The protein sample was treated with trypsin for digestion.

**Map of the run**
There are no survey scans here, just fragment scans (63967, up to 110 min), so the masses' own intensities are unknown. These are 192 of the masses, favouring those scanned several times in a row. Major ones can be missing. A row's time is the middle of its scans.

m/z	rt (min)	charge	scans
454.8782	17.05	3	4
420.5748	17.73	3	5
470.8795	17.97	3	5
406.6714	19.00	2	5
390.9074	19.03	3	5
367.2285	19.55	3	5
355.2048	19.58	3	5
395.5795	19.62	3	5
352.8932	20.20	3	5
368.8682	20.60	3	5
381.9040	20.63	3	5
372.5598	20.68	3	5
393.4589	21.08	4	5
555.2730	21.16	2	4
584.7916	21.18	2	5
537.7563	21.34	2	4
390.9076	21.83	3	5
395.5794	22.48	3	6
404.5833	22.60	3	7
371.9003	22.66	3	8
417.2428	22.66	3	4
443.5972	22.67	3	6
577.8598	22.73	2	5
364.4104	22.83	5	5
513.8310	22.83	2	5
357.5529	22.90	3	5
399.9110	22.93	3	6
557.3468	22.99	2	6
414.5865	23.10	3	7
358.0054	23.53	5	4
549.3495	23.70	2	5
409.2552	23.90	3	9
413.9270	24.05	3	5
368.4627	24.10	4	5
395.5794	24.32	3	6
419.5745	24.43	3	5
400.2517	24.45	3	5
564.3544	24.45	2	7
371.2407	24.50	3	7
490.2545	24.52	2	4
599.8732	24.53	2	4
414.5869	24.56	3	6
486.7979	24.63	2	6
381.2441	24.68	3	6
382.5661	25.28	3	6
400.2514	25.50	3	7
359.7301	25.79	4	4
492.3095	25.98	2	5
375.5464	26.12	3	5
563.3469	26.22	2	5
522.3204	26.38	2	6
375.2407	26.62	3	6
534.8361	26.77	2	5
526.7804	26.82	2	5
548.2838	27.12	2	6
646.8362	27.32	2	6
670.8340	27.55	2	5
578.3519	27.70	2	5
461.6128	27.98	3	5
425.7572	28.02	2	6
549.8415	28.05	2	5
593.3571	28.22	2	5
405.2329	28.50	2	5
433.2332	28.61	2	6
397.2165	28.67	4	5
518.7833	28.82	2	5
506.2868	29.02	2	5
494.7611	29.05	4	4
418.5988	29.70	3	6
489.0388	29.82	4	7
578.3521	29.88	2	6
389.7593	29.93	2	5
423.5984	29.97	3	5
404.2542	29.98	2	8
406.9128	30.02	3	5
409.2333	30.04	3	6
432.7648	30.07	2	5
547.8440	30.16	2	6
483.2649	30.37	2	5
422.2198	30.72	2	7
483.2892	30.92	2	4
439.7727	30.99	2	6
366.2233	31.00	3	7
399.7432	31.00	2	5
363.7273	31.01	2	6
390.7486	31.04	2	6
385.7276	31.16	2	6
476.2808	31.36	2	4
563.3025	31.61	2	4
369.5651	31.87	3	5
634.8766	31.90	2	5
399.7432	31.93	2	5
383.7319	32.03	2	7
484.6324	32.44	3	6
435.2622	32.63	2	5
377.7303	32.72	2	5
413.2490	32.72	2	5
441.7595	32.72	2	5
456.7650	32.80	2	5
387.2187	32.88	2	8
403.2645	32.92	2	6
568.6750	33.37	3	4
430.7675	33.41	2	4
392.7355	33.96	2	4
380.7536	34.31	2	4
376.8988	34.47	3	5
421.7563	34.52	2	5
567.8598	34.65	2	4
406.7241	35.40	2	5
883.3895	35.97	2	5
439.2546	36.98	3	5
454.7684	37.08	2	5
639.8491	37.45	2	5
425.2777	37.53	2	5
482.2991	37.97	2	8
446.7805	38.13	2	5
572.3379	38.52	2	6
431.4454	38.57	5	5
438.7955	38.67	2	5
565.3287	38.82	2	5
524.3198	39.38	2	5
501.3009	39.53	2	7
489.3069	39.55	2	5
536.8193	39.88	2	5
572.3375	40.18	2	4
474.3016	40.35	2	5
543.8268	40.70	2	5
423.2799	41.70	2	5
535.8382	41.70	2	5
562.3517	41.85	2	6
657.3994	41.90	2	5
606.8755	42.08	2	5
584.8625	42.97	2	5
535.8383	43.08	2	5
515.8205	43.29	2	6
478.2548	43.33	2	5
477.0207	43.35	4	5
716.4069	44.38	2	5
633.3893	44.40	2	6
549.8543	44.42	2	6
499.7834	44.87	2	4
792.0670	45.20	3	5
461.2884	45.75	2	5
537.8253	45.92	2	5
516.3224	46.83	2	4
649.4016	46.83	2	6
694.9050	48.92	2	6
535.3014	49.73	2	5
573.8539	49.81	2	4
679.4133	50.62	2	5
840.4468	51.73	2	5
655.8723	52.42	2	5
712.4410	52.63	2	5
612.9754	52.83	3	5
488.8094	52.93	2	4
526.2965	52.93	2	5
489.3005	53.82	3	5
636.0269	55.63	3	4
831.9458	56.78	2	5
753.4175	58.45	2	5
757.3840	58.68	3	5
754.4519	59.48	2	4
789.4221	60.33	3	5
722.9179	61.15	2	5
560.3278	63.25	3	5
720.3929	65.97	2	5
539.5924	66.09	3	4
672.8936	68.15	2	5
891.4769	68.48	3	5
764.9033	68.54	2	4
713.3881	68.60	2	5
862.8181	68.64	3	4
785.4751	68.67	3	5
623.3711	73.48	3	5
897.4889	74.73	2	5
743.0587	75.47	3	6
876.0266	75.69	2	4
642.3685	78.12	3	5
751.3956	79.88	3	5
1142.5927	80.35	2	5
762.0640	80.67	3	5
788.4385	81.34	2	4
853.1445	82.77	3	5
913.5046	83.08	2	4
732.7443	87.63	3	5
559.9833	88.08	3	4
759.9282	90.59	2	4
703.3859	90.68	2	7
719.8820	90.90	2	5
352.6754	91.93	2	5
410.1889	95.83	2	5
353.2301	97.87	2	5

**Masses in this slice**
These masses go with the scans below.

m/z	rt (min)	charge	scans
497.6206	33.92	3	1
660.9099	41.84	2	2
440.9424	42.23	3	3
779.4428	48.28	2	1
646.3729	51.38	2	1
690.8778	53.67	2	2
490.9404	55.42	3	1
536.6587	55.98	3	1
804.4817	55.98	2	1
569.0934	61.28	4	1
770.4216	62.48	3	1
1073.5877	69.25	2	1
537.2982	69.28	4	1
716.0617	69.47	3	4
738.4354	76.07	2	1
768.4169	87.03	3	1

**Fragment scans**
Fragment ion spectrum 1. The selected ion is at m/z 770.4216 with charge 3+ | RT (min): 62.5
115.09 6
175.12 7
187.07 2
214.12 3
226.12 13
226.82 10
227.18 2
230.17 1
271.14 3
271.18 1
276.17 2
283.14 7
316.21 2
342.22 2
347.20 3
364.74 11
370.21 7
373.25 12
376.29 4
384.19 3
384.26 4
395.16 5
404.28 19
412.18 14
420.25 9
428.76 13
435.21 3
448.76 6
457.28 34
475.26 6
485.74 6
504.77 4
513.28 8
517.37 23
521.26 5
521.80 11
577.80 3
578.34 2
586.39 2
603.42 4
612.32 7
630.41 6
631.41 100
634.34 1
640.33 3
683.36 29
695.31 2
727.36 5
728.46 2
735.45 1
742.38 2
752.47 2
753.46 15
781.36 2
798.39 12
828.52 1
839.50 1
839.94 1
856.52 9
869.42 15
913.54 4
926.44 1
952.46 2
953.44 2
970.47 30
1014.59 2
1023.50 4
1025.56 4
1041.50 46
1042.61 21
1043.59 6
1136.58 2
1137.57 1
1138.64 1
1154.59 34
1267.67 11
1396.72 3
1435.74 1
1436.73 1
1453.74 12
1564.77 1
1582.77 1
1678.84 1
Peptide call: [TMTpro]-VINPQGEIIATADAHQATR (confidence 99%)
Marked peaks: {"y1": 175.12, "int. GE": 187.07, "int. PQ": 226.12, "int. II": 227.18, "y2": 276.17, "int. PQG": 283.14, "y3": 347.20, "a1": 376.29, "b1": 404.28, "int. PQGE": 412.18, "y8^2": 435.21, "y4": 475.26, "y9^2": 485.74, "b2": 517.37, "y10^2": 521.26, "y11^2": 577.80, "a3": 603.42, "y5": 612.32, "b3": 631.41, "y12^2": 634.34, "y6": 683.36, "b4": 728.46, "y7-NH3": 781.36, "y7": 798.39, "b5-NH3": 839.50, "y16^2": 839.94, "b5": 856.52, "y8": 869.42, "b6": 913.54, "y9-H2O": 952.46, "y9-NH3": 953.44, "y9": 970.47, "y10-H2O": 1023.50, "b7-NH3": 1025.56, "y10": 1041.50, "y11-H2O": 1136.58, "y11-NH3": 1137.57, "b8-NH3": 1138.64, "y11": 1154.59, "y12": 1267.67, "y13": 1396.72, "y14-H2O": 1435.74, "y14": 1453.74, "y15-NH3": 1564.77, "y16": 1678.84}

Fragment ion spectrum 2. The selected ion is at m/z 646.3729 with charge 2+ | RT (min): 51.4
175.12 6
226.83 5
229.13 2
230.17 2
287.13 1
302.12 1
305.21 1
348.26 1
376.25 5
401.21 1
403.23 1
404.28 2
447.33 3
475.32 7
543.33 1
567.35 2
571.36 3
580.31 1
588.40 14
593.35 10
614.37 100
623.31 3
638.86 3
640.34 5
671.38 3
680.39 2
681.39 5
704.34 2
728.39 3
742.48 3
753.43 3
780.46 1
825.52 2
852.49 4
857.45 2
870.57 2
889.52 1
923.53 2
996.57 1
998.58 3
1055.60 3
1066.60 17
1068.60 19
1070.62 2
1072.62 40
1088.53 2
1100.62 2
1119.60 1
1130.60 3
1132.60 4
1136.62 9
Peptide call: [TMTpro]-AVLPGM[Oxidation]VER (confidence 90%)
Marked peaks: {"y1": 175.12, "y2-NH3": 287.13, "whole tag": 305.21, "a1": 348.26, "b1": 376.25, "y3": 403.23, "a2": 447.33, "b2": 475.32, "b3": 588.40, "p-CH4SO^2": 614.37, "y6-CH4SO": 640.34, "y6": 704.34, "b5": 742.48, "y7-CH4SO": 753.43, "b6-CH4SO": 825.52, "y8-CH4SO": 852.49, "b6": 889.52}
Probable second peptide in the scan: [TMTpro]-VYNVAGSSGEGAATPVR (3+), giving y5 543.33, b2 567.35, y7 671.38, b3 681.39, b4 780.46, y9 857.45, y12 1088.53

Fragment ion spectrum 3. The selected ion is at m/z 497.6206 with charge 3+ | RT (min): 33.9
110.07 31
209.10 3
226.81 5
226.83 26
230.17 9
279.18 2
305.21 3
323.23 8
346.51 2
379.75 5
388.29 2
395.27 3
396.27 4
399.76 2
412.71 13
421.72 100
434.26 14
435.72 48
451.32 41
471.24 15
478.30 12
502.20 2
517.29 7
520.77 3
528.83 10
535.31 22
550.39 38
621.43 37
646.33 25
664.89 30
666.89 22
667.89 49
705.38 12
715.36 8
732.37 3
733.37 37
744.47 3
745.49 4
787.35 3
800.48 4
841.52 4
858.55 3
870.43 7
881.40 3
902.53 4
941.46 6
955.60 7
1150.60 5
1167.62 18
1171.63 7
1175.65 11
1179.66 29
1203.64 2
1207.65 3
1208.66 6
Peptide call: [TMTpro]-Q[Ammonia-loss]TESHAVK[TMTpro] (confidence 75%); something unlisted (confidence 25%)
Marked peaks: {"Imm-H": 110.07, "whole tag": 305.21, "y4^2": 379.75, "b5^2": 435.72, "y1": 451.32, "b6^2": 471.24, "b2": 517.29, "b7^2": 520.77, "y2": 550.39, "y3": 621.43, "b3": 646.33, "a4": 705.38, "b4-H2O": 715.36, "b4": 733.37, "b5": 870.43, "b6": 941.46}

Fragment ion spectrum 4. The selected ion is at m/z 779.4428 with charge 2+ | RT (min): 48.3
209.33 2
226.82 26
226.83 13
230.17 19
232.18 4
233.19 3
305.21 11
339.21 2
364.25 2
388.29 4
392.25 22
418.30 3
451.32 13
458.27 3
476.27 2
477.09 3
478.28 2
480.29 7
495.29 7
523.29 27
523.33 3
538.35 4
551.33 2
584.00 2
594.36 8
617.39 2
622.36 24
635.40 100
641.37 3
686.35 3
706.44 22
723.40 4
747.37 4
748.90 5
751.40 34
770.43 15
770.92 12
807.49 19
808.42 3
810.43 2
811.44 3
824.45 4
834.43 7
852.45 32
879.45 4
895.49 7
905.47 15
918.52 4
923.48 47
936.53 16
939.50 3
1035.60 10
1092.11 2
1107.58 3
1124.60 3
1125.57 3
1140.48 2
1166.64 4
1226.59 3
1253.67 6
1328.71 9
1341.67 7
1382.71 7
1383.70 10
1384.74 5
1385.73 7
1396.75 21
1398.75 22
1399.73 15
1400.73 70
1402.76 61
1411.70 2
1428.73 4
Peptide call: [TMTpro]-SMVETAPSK[TMTpro] (confidence 99%)
Marked peaks: {"whole tag": 305.21, "a1": 364.25, "b1": 392.25, "y1": 451.32, "a2": 495.29, "b2": 523.29, "y2": 538.35, "a3": 594.36, "y3-H2O": 617.39, "b3": 622.36, "y3": 635.40, "y4": 706.44, "a4": 723.40, "b4": 751.40, "p-H2O^2": 770.43, "y5": 807.49, "a5": 824.45, "b5-H2O": 834.43, "b5": 852.45, "a6": 895.49, "b6-H2O": 905.47, "y6-H2O": 918.52, "b6": 923.48, "y6": 936.53, "y7": 1035.60, "b8": 1107.58, "y8": 1166.64}

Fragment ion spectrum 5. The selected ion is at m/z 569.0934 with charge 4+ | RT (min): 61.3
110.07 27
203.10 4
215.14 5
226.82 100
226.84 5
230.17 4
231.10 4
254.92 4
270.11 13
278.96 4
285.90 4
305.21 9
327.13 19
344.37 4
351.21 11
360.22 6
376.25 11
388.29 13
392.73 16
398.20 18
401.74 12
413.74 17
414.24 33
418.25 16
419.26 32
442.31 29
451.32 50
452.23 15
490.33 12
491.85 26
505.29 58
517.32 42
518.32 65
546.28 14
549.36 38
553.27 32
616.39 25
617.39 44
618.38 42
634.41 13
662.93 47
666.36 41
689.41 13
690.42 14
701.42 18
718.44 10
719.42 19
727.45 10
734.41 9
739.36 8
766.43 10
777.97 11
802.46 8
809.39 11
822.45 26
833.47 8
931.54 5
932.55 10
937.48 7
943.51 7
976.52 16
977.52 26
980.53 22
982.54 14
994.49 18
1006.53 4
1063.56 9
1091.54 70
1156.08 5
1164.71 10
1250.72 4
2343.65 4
Peptide call: [TMTpro]-AELTTEGGLDVK[TMTpro]K[TMTpro] (confidence 99%)
Marked peaks: {"whole tag": 305.21, "b1": 376.25, "y2^2": 442.31, "y1": 451.32, "y3^2": 491.85, "b2": 505.29, "y4^2": 549.36, "b3": 618.38, "y6^2": 634.41, "y7^2": 662.93, "b4-H2O": 701.42, "y8-H2O^2": 718.44, "b4": 719.42, "y8^2": 727.45, "y9^2": 777.97, "b5-H2O": 802.46, "b7": 1006.53, "b8": 1063.56}
Probable second peptide in the scan: [TMTpro]-NVVPGDGVITGYGR (3+), giving y4 452.23, b2 518.32, y5 553.27, b3 617.39, y6 666.36, y8 822.45, y9 937.48, b7 943.51, y10 994.49, y11 1091.54

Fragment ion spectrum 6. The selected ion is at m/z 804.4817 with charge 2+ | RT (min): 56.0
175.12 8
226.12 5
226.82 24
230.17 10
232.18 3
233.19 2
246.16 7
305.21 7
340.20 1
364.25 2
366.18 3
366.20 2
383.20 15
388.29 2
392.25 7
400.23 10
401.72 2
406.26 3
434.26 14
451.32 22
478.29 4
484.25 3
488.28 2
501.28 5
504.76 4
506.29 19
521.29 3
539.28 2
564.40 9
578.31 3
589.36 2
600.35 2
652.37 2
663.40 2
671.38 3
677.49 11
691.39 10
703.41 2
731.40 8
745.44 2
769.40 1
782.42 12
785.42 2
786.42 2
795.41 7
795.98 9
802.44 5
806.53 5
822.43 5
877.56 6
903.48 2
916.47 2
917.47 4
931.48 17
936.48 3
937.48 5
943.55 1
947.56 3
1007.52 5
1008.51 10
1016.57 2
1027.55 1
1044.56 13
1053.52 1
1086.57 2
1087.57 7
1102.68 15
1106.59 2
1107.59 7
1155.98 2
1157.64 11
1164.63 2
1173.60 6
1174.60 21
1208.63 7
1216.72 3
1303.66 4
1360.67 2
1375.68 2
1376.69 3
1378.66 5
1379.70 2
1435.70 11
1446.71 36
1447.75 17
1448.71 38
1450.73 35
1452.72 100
Peptide call: [TMTpro]-SNPQAELIK[TMTpro] (confidence 99%)
Marked peaks: {"whole tag": 305.21, "a1": 364.25, "b1": 392.25, "y1": 451.32, "a2": 478.29, "b2-H2O": 488.28, "b2": 506.29, "int. PQAEL": 539.28, "y2": 564.40, "y8-NH3^2": 600.35, "int. PQAELI": 652.37, "y3": 677.49, "a4": 703.41, "b4": 731.40, "b5": 802.44, "y4": 806.53, "y5": 877.56, "a6": 903.48, "b6": 931.48, "a7": 1016.57, "b7-NH3": 1027.55, "b7": 1044.56, "y7": 1102.68, "b8": 1157.64, "y8": 1216.72}
Probable second peptide in the scan: [TMTpro]-ESGLMNAVTPQR (2+), giving y1 175.12, y3 400.23, y4 501.28, b2 521.29, b3 578.31, y6 671.38, b4 691.39, y7 785.42, b5 822.43, y8 916.47, b6 936.48, b7 1007.52, y10 1086.57, b8 1106.59, y11 1173.60

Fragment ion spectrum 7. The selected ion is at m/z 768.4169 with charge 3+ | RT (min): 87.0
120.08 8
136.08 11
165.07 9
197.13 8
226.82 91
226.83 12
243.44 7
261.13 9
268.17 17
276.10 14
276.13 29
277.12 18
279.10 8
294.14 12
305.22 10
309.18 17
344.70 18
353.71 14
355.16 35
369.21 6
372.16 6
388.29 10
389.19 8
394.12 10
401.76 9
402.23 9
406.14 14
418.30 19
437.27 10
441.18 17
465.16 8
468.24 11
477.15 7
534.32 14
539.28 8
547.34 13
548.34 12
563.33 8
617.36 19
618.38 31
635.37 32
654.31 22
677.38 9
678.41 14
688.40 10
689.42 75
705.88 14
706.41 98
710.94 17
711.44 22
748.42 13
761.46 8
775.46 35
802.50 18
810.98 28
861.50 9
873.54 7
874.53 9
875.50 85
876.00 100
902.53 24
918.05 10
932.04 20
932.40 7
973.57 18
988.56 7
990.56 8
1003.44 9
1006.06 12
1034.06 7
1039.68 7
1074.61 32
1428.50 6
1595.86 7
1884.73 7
Peptide call: [TMTpro]-IEAALADK[TMTpro]EAELM[Oxidation]QF (confidence 99%)
Marked peaks: {"Imm-F": 120.08, "y2-H2O": 276.13, "y2-NH3": 277.12, "y2": 294.14, "whole tag": 305.22, "int. LM[Oxidation]Q": 389.19, "b1": 418.30, "y3": 441.18, "b2": 547.34, "b3": 618.38, "int. DK[TMTpro]E": 677.38, "b4": 689.42, "b8^2": 710.94, "b8^2 isotope": 711.44, "int. ADK[TMTpro]E": 748.42, "b9^2": 775.46, "b5": 802.50, "b10^2": 810.98, "b6": 873.54, "b11^2": 875.50, "b11^2 isotope": 876.00, "b12^2": 932.04, "b7": 988.56}

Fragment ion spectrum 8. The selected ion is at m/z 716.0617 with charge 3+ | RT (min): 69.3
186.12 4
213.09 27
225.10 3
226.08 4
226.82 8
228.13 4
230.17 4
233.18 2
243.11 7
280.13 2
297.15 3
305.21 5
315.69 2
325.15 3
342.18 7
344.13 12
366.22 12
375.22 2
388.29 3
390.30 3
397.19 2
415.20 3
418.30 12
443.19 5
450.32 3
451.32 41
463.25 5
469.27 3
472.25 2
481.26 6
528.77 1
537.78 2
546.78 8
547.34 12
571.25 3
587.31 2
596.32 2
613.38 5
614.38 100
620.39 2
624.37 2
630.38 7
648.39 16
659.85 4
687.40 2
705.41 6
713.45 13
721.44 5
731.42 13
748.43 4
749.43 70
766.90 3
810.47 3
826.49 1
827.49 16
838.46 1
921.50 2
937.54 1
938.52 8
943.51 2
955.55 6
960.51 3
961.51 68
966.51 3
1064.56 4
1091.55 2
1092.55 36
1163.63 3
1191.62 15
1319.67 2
Peptide call: [TMTpro]-IETTPDMVQNVYK[TMTpro] (confidence 99%)
Marked peaks: {"int. PD": 213.09, "int. VQ": 228.13, "int. QN": 243.11, "whole tag": 305.21, "int. VQN": 342.18, "int. PDM": 344.13, "a1": 390.30, "b1": 418.30, "int. PDMV": 443.19, "y1": 451.32, "b2": 547.34, "int. PDMVQ": 571.25, "y2": 614.38, "a3": 620.39, "b3-H2O": 630.38, "b3": 648.39, "y3": 713.45, "a4": 721.44, "b4-H2O": 731.42, "b4": 749.43, "y4-NH3": 810.47, "y4": 827.49, "y5-NH3": 938.52, "b6-H2O": 943.51, "y5": 955.55, "b6": 961.51, "a7": 1064.56, "b7": 1092.55, "a8": 1163.63, "b8": 1191.62, "b9": 1319.67}

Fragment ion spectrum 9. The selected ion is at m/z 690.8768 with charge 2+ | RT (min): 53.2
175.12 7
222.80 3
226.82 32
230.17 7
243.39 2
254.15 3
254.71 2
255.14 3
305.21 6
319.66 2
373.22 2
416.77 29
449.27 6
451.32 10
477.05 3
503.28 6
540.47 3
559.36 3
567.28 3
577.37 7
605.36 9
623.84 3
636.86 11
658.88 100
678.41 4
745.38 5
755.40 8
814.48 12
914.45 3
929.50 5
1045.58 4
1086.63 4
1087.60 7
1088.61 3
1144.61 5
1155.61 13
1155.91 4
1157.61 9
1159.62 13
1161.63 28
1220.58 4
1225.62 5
Peptide call: [TMTpro]-M[Oxidation]DLSQLTPR (confidence 90%)
Marked peaks: {"y1": 175.12, "y2-NH3": 255.14, "whole tag": 305.21, "y3": 373.22, "b2-CH4SO": 503.28, "b2": 567.28, "p-CH4SO^2": 658.88, "y7": 814.48, "y8": 929.50, "b7-CH4SO": 1045.58}

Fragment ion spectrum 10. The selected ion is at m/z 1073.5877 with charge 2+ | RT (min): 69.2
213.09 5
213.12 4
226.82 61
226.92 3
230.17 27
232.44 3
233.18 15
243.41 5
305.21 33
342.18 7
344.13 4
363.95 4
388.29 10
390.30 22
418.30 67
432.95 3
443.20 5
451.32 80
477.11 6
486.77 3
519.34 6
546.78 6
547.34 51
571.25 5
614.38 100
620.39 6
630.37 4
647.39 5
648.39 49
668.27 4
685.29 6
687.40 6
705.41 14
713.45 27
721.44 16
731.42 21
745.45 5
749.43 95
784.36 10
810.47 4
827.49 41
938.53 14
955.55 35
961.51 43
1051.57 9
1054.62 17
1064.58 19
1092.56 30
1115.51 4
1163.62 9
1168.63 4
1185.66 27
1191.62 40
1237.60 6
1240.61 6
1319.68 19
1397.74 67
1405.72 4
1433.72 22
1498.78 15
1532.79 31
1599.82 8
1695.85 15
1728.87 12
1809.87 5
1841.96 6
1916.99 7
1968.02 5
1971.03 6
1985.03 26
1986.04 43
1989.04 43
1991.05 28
The same neutral mass as scan 8, at another charge and at about the same time. Shared peaks include scan 8's b7, b8, b9, y1, y2, y3, y4 and y5.
Peptide call: [TMTpro]-IETTPDMVQNVYK[TMTpro] (confidence 99%)
Marked peaks: {"int. PD": 213.09, "whole tag": 305.21, "int. VQN": 342.18, "int. PDM": 344.13, "a1": 390.30, "b1": 418.30, "int. PDMV": 443.20, "y1": 451.32, "a2": 519.34, "b2": 547.34, "int. PDMVQ": 571.25, "y2": 614.38, "a3": 620.39, "b3-H2O": 630.37, "b3": 648.39, "int. PDMVQN": 685.29, "y3": 713.45, "a4": 721.44, "b4-H2O": 731.42, "b4": 749.43, "y4-NH3": 810.47, "y4": 827.49, "y5-NH3": 938.53, "y5": 955.55, "b6": 961.51, "y6": 1054.62, "p-H2O^2": 1064.58, "b7": 1092.56, "a8": 1163.62, "y7-NH3": 1168.63, "y7": 1185.66, "b8": 1191.62, "b9": 1319.68, "y9": 1397.74, "a10": 1405.72, "b10": 1433.72, "y10": 1498.78, "b11": 1532.79, "y11": 1599.82, "b12": 1695.85, "y12": 1728.87}

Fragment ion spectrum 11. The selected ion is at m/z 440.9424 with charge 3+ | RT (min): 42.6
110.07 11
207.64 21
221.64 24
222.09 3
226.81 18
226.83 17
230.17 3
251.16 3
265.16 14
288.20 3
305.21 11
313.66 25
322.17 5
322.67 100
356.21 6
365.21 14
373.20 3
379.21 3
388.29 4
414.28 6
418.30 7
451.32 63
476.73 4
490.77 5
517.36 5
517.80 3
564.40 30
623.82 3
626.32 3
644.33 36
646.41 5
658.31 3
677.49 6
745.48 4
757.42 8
Peptide call: [Acetyl]-MRRSALLK[TMTpro] (confidence 80%); something unlisted (confidence 20%)
Marked peaks: {"whole tag": 305.21, "b5-H2O^2": 313.66, "b5^2": 322.67, "b6^2": 379.21, "y1": 451.32, "y2": 564.40, "b5-H2O": 626.32, "b5": 644.33, "y3": 677.49, "b6": 757.42}

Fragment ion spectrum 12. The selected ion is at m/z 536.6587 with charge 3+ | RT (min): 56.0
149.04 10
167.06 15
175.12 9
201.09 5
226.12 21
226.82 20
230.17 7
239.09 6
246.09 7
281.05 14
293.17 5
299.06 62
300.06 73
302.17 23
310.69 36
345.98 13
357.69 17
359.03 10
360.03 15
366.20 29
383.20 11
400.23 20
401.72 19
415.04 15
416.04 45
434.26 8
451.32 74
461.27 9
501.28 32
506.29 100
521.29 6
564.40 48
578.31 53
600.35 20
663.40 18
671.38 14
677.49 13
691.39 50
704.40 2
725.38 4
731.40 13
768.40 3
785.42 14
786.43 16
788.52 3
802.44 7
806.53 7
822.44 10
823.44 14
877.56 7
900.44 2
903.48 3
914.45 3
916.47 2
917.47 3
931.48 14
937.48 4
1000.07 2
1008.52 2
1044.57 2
Same neutral mass as scan 6, at another charge and at about the same time. Shared peaks include scan 6's b5, b6, b7, y1, y2, y3, y4 and y5.
Peptide call: [TMTpro]-SNPQAELIK[TMTpro] (confidence 99%)
Marked peaks: {"y1": 451.32, "b2": 506.29, "y2": 564.40, "y8-NH3^2": 600.35, "y3": 677.49, "b4": 731.40, "y4-H2O": 788.52, "b5": 802.44, "y4": 806.53, "y5": 877.56, "b6-NH3": 914.45, "b6": 931.48, "b7": 1044.57}
Probable second peptide in the scan: [TMTpro]-ESGLMNAVTPQR (3+), giving y1 175.12, y3 400.23, y4 501.28, b2 521.29, b3 578.31, y6 671.38, b4 691.39, y7 785.42, b5 822.44, y8 916.47

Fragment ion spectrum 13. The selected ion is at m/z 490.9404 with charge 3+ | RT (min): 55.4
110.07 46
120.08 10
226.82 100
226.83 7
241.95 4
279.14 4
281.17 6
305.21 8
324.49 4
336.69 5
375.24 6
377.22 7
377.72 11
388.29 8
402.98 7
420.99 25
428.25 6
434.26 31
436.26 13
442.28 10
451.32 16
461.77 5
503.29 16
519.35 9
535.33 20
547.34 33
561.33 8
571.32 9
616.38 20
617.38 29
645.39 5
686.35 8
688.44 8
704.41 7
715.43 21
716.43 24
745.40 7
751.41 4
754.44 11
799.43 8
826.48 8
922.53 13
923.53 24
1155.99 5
Peptide call: [TMTpro]-MVHIDEPGIR (confidence 99%)
Marked peaks: {"Imm-H": 110.07, "whole tag": 305.21, "b3^2": 336.69, "b1": 436.26, "y4": 442.28, "b2": 535.33, "y5": 571.32, "y6": 686.35, "y7": 799.43}

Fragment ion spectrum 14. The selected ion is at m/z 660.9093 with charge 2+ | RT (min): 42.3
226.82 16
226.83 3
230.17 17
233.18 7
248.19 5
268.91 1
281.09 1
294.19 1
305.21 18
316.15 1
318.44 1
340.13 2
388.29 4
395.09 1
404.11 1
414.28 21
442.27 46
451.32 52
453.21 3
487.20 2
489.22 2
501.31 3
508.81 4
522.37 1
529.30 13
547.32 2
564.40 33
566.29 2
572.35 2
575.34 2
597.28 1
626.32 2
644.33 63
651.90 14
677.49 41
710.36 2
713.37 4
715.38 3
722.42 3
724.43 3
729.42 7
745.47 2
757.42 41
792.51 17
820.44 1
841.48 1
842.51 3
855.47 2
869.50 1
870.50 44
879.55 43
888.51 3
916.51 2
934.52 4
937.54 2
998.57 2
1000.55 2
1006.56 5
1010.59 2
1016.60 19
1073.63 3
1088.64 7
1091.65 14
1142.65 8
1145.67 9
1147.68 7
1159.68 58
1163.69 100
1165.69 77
Peptide call: [Acetyl]-MRRSALLK[TMTpro] (confidence 80%); something unlisted (confidence 20%)
Marked peaks: {"whole tag": 305.21, "y1": 451.32, "y2": 564.40, "b5-H2O": 626.32, "b5": 644.33, "p-H2O^2": 651.90, "y3": 677.49, "a6": 729.42, "b6": 757.42, "b7": 870.50}

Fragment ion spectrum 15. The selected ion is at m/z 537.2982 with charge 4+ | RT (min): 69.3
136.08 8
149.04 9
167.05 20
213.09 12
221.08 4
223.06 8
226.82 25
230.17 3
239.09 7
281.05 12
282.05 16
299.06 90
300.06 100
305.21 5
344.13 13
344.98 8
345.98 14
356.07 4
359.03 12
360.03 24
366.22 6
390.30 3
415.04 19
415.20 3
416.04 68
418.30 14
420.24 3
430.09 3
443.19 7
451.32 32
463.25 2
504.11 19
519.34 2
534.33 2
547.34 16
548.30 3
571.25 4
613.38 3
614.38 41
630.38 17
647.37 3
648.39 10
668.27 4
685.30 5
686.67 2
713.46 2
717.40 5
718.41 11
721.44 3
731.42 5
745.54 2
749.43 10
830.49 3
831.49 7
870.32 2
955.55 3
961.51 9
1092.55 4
The same neutral mass as scan 8, at another charge and at about the same time. The peaks in common include scan 8's b3, b4, b6, b7, y1, y2, y3 and y5.
Peptide call: [TMTpro]-IETTPDMVQNVYK[TMTpro] (confidence 98%)
Marked peaks: {"Imm-Y": 136.08, "whole tag": 305.21, "int. PDM": 344.13, "a1": 390.30, "b1": 418.30, "int. PDMV": 443.19, "y1": 451.32, "a2": 519.34, "b2": 547.34, "int. PDMVQ": 571.25, "y2": 614.38, "b3-H2O": 630.38, "b3": 648.39, "int. PDMVQN": 685.30, "y3": 713.46, "a4": 721.44, "b4-H2O": 731.42, "b4": 749.43, "y5": 955.55, "b6": 961.51, "b7": 1092.55}

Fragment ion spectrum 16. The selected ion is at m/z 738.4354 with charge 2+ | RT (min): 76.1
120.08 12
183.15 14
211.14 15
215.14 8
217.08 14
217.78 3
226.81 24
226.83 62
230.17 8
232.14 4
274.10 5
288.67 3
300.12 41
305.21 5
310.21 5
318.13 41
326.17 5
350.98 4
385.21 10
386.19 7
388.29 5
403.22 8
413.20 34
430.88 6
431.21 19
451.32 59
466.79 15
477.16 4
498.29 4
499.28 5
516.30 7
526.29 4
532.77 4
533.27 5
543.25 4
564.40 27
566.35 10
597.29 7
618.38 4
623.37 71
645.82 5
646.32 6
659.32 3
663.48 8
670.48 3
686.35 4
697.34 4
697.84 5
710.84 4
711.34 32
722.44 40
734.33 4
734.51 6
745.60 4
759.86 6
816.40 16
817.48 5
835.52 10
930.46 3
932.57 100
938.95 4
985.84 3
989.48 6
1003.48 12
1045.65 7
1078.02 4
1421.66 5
Peptide call: SETLLPLVGDK[TMTpro] (confidence 99%)
Marked peaks: {"int. LP-CO": 183.15, "int. LP": 211.14, "int. TL": 215.14, "b2": 217.08, "b3-H2O": 300.12, "whole tag": 305.21, "int. PLV": 310.21, "b3": 318.13, "int. LVGD": 385.21, "a4": 403.22, "b4-H2O": 413.20, "b4": 431.21, "y1": 451.32, "y6^2": 466.79, "b5-H2O": 526.29, "y2": 566.35, "y3": 623.37, "y4": 722.44, "y5": 835.52, "y6": 932.57, "y7": 1045.65}

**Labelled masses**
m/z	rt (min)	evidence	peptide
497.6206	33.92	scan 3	[TMTpro]-Q[Ammonia-loss]TESHAVK[TMTpro] (uncertain)
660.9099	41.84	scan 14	[Acetyl]-MRRSALLK[TMTpro] (uncertain)
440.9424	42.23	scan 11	[Acetyl]-MRRSALLK[TMTpro] (uncertain)
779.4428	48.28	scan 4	[TMTpro]-SMVETAPSK[TMTpro]
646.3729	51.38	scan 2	[TMTpro]-AVLPGM[Oxidation]VER
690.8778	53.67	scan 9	[TMTpro]-M[Oxidation]DLSQLTPR
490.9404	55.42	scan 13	[TMTpro]-MVHIDEPGIR
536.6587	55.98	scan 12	[TMTpro]-SNPQAELIK[TMTpro]
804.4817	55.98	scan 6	[TMTpro]-SNPQAELIK[TMTpro]
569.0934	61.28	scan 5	[TMTpro]-AELTTEGGLDVK[TMTpro]K[TMTpro]
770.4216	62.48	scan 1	[TMTpro]-VINPQGEIIATADAHQATR
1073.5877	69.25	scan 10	[TMTpro]-IETTPDMVQNVYK[TMTpro]
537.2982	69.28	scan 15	[TMTpro]-IETTPDMVQNVYK[TMTpro]
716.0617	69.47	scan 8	[TMTpro]-IETTPDMVQNVYK[TMTpro]
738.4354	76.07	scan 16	SETLLPLVGDK[TMTpro]
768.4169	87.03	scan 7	[TMTpro]-IEAALADK[TMTpro]EAELM[Oxidation]QF